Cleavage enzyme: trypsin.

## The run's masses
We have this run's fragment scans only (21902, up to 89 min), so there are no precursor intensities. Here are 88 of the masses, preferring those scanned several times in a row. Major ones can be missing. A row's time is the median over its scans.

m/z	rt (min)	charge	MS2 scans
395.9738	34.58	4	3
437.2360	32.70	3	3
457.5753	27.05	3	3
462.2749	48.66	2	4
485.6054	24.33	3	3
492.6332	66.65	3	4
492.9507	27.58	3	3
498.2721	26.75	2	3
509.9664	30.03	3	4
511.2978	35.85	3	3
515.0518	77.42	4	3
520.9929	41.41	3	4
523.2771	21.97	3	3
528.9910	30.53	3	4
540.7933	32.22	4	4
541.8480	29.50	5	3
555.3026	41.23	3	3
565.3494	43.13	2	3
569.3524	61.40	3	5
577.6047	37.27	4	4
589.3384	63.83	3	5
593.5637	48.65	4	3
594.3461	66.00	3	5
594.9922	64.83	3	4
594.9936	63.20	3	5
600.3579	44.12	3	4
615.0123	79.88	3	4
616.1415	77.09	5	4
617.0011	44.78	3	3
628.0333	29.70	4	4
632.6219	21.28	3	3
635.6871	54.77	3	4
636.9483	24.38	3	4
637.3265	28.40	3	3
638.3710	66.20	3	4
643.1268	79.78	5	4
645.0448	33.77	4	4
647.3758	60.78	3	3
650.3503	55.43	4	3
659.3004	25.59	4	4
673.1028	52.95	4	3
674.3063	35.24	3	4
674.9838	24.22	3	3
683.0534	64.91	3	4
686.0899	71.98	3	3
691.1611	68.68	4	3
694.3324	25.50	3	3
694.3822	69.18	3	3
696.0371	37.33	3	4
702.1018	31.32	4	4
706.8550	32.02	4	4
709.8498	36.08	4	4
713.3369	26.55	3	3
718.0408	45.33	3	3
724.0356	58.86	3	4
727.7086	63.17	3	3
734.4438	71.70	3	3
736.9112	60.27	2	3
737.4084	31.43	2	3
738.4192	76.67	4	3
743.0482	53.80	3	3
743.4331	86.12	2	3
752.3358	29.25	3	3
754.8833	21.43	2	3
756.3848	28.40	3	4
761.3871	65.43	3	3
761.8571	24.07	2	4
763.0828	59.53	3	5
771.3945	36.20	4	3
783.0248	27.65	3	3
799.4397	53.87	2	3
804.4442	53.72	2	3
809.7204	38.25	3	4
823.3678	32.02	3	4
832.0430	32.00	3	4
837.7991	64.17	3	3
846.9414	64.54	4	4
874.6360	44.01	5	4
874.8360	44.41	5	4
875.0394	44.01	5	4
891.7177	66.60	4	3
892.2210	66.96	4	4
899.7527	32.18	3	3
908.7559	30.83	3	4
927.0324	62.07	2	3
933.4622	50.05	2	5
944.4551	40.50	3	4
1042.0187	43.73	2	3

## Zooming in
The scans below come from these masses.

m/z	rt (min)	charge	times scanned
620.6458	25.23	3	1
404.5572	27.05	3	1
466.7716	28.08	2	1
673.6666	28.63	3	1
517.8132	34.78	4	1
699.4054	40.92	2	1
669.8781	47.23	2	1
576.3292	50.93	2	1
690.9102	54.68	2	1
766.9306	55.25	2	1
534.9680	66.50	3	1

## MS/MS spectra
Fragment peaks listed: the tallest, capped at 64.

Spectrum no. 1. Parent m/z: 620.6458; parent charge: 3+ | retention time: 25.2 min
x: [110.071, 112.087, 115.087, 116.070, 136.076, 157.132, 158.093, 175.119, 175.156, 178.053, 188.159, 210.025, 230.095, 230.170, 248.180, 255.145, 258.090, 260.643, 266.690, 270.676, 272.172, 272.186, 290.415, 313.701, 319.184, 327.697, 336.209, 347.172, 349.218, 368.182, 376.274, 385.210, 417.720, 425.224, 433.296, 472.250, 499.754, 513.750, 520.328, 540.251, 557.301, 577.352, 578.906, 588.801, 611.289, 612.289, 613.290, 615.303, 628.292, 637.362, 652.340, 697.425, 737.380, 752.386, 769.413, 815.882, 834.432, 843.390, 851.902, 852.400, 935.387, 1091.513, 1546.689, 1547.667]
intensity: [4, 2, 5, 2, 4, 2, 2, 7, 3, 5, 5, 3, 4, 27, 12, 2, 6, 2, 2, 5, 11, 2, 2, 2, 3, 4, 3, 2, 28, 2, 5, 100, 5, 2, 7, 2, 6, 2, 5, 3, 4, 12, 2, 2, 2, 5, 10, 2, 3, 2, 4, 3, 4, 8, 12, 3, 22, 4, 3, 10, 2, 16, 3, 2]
Sequences that fit: {"[+229.1629]-PGRNDPC[+57.0215]PC[+57.0215]GSGK[+229.1629]": "secure, 99%"}
Peak assignments: {"Imm-R-NH3": 112.087, "internal PC[+57.0215]-CO": 230.095, "cleaved tag": 230.170, "internal PC[+57.0215]": 258.090, "b_3++": 270.676, "b_4-NH3++": 319.184, "b_4++": 327.697, "y_1": 376.274, "b_5++": 385.210, "y_6++": 417.720, "b_6-NH3++": 425.224, "y_2": 433.296, "b_7++": 513.750, "y_3": 520.328, "y_4": 577.352, "b_4-NH3": 637.362, "y_5": 737.380, "b_5-NH3": 752.386, "b_5": 769.413, "y_6": 834.432, "y_8": 1091.513}

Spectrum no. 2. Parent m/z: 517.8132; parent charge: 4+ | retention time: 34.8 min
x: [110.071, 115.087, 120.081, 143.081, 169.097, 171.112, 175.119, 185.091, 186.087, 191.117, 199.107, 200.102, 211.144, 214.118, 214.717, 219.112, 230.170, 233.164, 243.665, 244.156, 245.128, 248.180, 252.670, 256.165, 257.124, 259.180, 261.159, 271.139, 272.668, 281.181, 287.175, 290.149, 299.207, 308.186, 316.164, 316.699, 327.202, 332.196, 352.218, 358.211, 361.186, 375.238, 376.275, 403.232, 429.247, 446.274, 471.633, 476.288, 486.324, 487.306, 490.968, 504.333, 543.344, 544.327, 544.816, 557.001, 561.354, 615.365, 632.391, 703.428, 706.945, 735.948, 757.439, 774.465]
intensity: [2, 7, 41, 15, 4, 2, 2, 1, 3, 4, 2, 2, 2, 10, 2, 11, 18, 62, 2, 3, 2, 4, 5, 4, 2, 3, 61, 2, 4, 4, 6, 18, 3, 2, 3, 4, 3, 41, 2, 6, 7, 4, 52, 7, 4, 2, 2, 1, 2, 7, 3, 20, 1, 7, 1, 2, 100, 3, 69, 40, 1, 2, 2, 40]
Sequences that fit: {"[+229.1629]-TQM[+15.9949]AK[+229.1629]LFAAAGQK[+229.1629]": "probable, 90%"}
Peak assignments: {"internal AA-CO": 115.087, "Imm-F": 120.081, "internal AA": 143.081, "internal GQ": 186.087, "internal FA-CO": 191.117, "internal AAG": 200.102, "internal AAA": 214.118, "internal FA": 219.112, "cleaved tag": 230.170, "internal LF-CO": 233.164, "y_2-NH3++": 244.156, "y_2++": 252.670, "internal AGQ": 257.124, "internal LF": 261.159, "internal AAAG": 271.139, "y_3-NH3++": 272.668, "y_3++": 281.181, "internal FAA": 290.149, "y_4-NH3++": 308.186, "y_4++": 316.699, "internal LFA": 332.196, "y_5++": 352.218, "internal FAAA": 361.186, "y_1": 376.275, "internal LFAA": 403.232, "y_2-H2O": 486.324, "y_2-NH3": 487.306, "y_2": 504.333, "y_3-H2O": 543.344, "y_3-NH3": 544.327, "y_3": 561.354, "y_4-NH3": 615.365, "y_4": 632.391, "y_5": 703.428, "y_6-NH3": 757.439, "y_6": 774.465}

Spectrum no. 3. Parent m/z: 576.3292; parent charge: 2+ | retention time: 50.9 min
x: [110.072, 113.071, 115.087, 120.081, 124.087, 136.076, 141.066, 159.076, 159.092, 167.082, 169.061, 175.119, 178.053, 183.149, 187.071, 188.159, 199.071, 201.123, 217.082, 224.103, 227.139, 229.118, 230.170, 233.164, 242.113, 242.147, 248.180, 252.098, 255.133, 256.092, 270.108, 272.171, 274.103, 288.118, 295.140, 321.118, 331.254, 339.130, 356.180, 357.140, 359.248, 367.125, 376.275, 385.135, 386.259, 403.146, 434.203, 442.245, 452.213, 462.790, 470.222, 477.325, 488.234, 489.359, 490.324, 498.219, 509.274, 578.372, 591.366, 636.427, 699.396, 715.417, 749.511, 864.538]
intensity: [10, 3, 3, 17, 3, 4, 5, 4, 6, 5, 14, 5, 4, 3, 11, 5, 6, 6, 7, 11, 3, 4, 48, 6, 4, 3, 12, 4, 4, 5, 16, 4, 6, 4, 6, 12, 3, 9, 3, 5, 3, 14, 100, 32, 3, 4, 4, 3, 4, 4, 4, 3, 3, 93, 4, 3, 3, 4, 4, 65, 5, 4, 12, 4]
Sequences that fit: {"EGTDLFLK[+229.1629]": "secure, 99%"}
Peak assignments: {"Imm-F": 120.081, "a_2": 159.076, "b_2-H2O": 169.061, "b_2": 187.071, "internal TD-H2O": 199.071, "internal DL-CO": 201.123, "internal TD": 217.082, "internal DL": 229.118, "cleaved tag": 230.170, "internal GTD-H2O": 256.092, "b_3-H2O": 270.108, "internal GTD": 274.103, "b_3": 288.118, "y_1-NH3": 359.248, "y_1": 376.275, "b_4-H2O": 385.135, "b_4": 403.146, "y_2": 489.359, "b_5-H2O": 498.219, "y_3": 636.427, "y_4": 749.511, "y_5": 864.538}

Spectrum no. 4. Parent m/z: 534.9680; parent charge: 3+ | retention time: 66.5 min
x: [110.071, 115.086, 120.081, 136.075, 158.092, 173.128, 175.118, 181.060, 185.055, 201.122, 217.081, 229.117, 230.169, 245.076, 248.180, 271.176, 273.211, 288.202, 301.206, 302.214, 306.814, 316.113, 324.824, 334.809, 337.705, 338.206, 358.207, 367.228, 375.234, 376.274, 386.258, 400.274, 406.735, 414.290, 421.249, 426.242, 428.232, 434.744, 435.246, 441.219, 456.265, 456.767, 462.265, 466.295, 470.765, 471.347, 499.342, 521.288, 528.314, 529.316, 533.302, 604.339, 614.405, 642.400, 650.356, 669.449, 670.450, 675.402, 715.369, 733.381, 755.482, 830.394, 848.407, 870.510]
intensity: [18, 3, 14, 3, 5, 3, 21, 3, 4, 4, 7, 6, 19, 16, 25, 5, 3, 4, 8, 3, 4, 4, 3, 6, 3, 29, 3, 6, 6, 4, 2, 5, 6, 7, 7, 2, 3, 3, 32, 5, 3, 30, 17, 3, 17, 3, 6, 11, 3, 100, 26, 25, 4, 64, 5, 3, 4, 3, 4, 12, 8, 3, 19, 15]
Sequences that fit: {"[+229.1629]-AIDLIDEAASSIR": "secure, 99%"}
Peak assignments: {"y_1-NH3": 158.092, "internal SI-CO": 173.128, "y_1": 175.118, "internal SI": 201.122, "internal DE-CO": 217.081, "internal ID": 229.117, "cleaved tag": 230.169, "internal DE": 245.076, "y_2-NH3": 271.176, "a_1": 273.211, "y_2": 288.202, "b_1": 301.206, "internal DEA": 316.113, "y_3-NH3": 358.207, "y_3": 375.234, "b_2": 414.290, "y_4": 462.265, "b_3": 529.316, "y_5": 533.302, "y_6": 604.339, "a_4": 614.405, "b_4": 642.400, "y_7-H2O": 715.369, "y_7": 733.381, "b_5": 755.482, "y_8-H2O": 830.394, "y_8": 848.407, "b_6": 870.510}

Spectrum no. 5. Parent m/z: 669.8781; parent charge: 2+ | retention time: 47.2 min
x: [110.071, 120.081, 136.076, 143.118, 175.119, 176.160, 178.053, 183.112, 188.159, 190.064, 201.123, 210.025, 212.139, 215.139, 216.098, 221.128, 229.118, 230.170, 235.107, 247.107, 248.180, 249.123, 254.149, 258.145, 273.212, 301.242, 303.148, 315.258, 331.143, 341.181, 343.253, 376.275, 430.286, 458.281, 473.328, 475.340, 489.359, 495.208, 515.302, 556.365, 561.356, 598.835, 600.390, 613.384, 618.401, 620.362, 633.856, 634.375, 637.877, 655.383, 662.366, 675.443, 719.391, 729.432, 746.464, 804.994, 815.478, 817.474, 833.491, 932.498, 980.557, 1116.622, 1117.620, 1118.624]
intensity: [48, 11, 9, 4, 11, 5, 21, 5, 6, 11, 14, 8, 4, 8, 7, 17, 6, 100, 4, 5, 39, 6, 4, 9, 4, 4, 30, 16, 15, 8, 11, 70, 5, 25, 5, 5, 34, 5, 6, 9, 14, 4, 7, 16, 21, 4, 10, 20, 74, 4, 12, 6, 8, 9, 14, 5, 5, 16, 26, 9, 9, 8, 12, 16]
Sequences that fit: {"[+229.1629]-IDGFGPM[+15.9949]K[+229.1629]": "secure, 98%"}
Peak assignments: {"Imm-F": 120.081, "cleaved tag": 230.170, "a_1": 315.258, "b_1": 343.253, "y_1": 376.275, "a_2": 430.286, "b_2": 458.281, "b_3": 515.302, "y_3-CH4SO": 556.365, "y_4-CH4SO": 613.384, "y_3": 620.362, "a_4": 634.375, "p-CH4SO++": 637.877, "b_4": 662.366, "b_5": 719.391, "y_6-CH4SO": 817.474, "y_7-CH4SO": 932.498}

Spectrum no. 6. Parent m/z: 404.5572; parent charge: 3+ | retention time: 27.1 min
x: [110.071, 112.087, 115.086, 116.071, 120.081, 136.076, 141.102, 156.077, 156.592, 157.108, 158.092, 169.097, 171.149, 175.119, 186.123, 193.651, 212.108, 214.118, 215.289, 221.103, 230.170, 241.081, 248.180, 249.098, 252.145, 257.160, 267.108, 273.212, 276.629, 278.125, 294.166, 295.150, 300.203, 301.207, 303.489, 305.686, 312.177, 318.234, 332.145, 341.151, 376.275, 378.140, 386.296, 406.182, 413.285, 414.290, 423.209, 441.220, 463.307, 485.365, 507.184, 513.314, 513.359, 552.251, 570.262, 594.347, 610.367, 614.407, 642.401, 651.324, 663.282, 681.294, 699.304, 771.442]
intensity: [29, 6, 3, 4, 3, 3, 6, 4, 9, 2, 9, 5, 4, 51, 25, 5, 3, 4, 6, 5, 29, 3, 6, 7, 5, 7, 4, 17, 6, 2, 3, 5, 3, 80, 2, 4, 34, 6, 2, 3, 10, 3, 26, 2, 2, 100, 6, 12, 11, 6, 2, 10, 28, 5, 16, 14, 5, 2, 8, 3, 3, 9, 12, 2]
Sequences that fit: {"[+229.1629]-AIVEEEHR": "secure, 99%"}
Peak assignments: {"Imm-H": 110.071, "Imm-R-NH3": 112.087, "y_2++": 156.592, "y_1-H2O": 157.108, "y_1-NH3": 158.092, "y_1": 175.119, "y_3-H2O++": 212.108, "cleaved tag": 230.170, "internal EH-H2O": 249.098, "internal EH": 267.108, "a_1": 273.212, "y_4-H2O++": 276.629, "y_2-H2O": 294.166, "y_2-NH3": 295.150, "b_1": 301.207, "y_2": 312.177, "y_5-H2O++": 341.151, "a_2": 386.296, "b_2": 414.290, "y_3-H2O": 423.209, "y_3": 441.220, "a_3": 485.365, "b_3": 513.359, "y_4-H2O": 552.251, "y_4": 570.262, "a_4": 614.407, "b_4": 642.401, "y_5-H2O": 681.294, "y_5": 699.304, "b_5": 771.442}

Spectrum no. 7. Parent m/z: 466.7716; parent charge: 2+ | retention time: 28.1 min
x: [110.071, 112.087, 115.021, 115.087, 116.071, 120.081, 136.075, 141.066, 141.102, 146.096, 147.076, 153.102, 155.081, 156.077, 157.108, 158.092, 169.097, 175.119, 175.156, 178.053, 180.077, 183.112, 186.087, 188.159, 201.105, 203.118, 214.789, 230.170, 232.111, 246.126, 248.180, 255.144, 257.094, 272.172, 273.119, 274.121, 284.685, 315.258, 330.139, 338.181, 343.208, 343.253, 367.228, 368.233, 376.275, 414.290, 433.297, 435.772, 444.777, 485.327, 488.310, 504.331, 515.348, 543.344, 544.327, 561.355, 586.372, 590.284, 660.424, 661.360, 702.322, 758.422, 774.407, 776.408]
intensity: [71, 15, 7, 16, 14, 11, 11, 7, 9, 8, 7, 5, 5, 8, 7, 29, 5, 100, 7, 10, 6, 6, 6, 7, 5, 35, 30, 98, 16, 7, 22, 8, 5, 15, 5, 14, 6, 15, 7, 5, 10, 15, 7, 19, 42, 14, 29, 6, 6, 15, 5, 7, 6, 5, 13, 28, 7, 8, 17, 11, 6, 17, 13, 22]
Sequences that fit: {"[+229.1629]-LAATGDR": "uncertain, 45%", "something else": "uncertain, 55%"}
Peak assignments: {"Imm-R-NH3": 112.087, "y_1-H2O": 157.108, "y_1-NH3": 158.092, "y_1": 175.119, "cleaved tag": 230.170, "y_2-NH3": 273.119, "a_1": 315.258, "y_3-NH3": 330.139, "b_1": 343.253, "b_2": 414.290, "b_3": 485.327, "b_4": 586.372, "y_6": 590.284, "b_6": 758.422}

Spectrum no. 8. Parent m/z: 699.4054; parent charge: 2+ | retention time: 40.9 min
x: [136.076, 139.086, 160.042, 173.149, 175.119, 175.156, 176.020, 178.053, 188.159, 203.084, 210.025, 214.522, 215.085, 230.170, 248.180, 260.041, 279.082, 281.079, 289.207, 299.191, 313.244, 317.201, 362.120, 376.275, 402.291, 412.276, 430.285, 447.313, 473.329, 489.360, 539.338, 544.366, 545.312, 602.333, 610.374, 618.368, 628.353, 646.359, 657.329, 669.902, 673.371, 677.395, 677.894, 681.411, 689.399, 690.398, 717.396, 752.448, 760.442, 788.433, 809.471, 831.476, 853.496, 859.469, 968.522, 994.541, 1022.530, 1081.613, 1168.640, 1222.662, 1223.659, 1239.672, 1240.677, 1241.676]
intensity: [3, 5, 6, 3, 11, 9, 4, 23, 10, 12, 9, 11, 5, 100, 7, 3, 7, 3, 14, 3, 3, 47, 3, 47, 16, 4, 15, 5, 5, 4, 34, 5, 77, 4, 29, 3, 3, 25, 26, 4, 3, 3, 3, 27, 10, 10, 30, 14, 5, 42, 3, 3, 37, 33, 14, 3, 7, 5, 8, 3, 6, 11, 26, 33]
Sequences that fit: {"[+229.1629]-SIDTAAAYK[+229.1629]": "secure, 99%"}
Peak assignments: {"Imm-Y": 136.076, "cleaved tag": 230.170, "a_1": 289.207, "b_1": 317.201, "y_1": 376.275, "a_2": 402.291, "b_2-H2O": 412.276, "b_2": 430.285, "y_2": 539.338, "b_3": 545.312, "y_3": 610.374, "a_4": 618.368, "b_4-H2O": 628.353, "b_4": 646.359, "y_4": 681.411, "a_5": 689.399, "p-H2O++": 690.398, "b_5": 717.396, "y_5": 752.448, "a_6": 760.442, "b_6": 788.433, "a_7": 831.476, "y_6": 853.496, "b_7": 859.469, "y_7": 968.522, "a_8": 994.541, "b_8": 1022.530, "y_8": 1081.613}

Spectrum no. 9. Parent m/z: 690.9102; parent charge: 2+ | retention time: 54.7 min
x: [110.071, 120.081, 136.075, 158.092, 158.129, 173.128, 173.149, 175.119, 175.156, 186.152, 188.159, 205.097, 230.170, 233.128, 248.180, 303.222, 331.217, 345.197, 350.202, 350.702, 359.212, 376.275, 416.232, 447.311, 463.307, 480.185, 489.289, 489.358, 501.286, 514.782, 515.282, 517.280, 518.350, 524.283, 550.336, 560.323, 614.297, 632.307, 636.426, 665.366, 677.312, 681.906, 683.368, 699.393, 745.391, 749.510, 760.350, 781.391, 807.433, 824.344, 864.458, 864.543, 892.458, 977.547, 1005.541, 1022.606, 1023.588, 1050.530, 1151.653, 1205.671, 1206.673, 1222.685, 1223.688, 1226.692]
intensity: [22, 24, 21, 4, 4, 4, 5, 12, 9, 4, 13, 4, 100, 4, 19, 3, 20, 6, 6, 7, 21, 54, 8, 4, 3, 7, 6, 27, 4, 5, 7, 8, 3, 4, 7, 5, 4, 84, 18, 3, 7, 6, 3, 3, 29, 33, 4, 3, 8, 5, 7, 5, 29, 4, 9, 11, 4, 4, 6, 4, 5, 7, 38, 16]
Against scan 3, this peptide measures about 229.16 Da heavier. The peaks in common include scan 3's y_1, y_2, y_3, y_4 and y_5. Shifted by that mass: that scan's b_2 to 416.232, b_3 to 517.280, b_4 to 632.307.
Sequences that fit: {"[+229.1629]-EGTDLFLK[+229.1629]": "secure, 99%"}
Peak assignments: {"Imm-F": 120.081, "cleaved tag": 230.170, "a_1": 331.217, "b_1": 359.212, "y_1": 376.275, "b_2": 416.232, "a_3": 489.289, "y_2": 489.358, "b_3": 517.280, "b_4-H2O": 614.297, "b_4": 632.307, "y_3": 636.426, "p-H2O++": 681.906, "b_5": 745.391, "y_4": 749.510, "a_6": 864.458, "y_5": 864.543, "b_6": 892.458, "a_7": 977.547, "b_7": 1005.541, "y_7": 1022.606}

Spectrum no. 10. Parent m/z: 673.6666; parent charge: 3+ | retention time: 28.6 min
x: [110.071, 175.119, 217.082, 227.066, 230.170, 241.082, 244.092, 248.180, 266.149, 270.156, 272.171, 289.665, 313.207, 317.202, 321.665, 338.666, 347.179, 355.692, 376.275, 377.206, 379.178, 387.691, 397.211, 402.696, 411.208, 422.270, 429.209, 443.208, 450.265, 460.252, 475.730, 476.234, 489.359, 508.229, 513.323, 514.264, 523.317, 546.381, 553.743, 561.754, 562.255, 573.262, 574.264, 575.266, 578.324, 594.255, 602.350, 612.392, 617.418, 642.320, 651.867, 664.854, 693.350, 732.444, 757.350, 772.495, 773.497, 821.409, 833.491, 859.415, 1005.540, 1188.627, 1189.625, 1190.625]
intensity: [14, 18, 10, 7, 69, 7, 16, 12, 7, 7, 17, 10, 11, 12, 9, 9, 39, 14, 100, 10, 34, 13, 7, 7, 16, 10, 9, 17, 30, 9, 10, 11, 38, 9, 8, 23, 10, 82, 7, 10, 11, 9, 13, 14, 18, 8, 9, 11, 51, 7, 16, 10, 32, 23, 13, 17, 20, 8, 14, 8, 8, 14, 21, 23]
Sequences that fit: {"[+229.1629]-M[+15.9949]HQDQEGDTDAGLK[+229.1629]": "secure, 99%"}
Peak assignments: {"Imm-H": 110.071, "cleaved tag": 230.170, "internal DAG": 244.092, "b_3++": 321.665, "y_1": 376.275, "b_1": 377.206, "b_4++": 379.178, "b_5++": 443.208, "b_2-CH4SO": 450.265, "y_2": 489.359, "b_2": 514.264, "y_3": 546.381, "b_3-CH4SO": 578.324, "y_4": 617.418, "b_3": 642.320, "b_4-CH4SO": 693.350, "y_5": 732.444, "b_4": 757.350, "b_5-CH4SO": 821.409, "y_6": 833.491, "y_8": 1005.540}

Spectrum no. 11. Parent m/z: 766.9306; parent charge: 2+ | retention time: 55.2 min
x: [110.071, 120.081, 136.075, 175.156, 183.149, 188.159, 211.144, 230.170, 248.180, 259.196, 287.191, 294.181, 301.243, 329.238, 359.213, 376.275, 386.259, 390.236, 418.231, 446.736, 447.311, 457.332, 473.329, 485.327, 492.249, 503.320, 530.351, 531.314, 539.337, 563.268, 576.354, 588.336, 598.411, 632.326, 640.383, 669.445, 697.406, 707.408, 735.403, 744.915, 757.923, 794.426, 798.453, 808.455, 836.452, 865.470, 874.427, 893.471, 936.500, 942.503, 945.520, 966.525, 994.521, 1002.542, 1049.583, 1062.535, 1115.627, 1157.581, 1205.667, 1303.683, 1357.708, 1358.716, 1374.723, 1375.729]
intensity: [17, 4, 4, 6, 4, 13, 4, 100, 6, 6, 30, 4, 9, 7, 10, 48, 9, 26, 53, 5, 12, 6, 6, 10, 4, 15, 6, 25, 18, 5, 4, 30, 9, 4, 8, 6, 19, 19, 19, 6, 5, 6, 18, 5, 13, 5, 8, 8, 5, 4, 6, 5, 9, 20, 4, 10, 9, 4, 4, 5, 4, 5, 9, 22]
Sequences that fit: {"[+229.1629]-GMLGFTGTYK[+229.1629]": "secure, 99%"}
Peak assignments: {"Imm-F": 120.081, "Imm-Y": 136.075, "cleaved tag": 230.170, "a_1": 259.196, "b_1": 287.191, "y_1": 376.275, "a_2": 390.236, "b_2": 418.231, "a_3": 503.320, "b_3": 531.314, "y_2": 539.337, "b_4": 588.336, "y_3": 640.383, "y_4": 697.406, "a_5": 707.408, "b_5": 735.403, "p-H2O++": 757.923, "y_5": 798.453, "a_6": 808.455, "b_6": 836.452, "b_7": 893.471, "y_6": 945.520, "a_8": 966.525, "b_8": 994.521, "y_7": 1002.542, "y_8": 1115.627, "b_9": 1157.581}

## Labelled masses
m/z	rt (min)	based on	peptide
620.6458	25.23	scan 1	[+229.1629]-PGRNDPC[+57.0215]PC[+57.0215]GSGK[+229.1629]
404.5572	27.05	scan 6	[+229.1629]-AIVEEEHR
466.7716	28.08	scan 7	[+229.1629]-LAATGDR (only a guess)
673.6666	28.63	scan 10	[+229.1629]-M[+15.9949]HQDQEGDTDAGLK[+229.1629]
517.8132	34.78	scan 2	[+229.1629]-TQM[+15.9949]AK[+229.1629]LFAAAGQK[+229.1629]
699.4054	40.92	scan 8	[+229.1629]-SIDTAAAYK[+229.1629]
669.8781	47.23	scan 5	[+229.1629]-IDGFGPM[+15.9949]K[+229.1629]
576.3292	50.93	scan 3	EGTDLFLK[+229.1629]
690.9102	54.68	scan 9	[+229.1629]-EGTDLFLK[+229.1629]
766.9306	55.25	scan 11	[+229.1629]-GMLGFTGTYK[+229.1629]
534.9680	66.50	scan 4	[+229.1629]-AIDLIDEAASSIR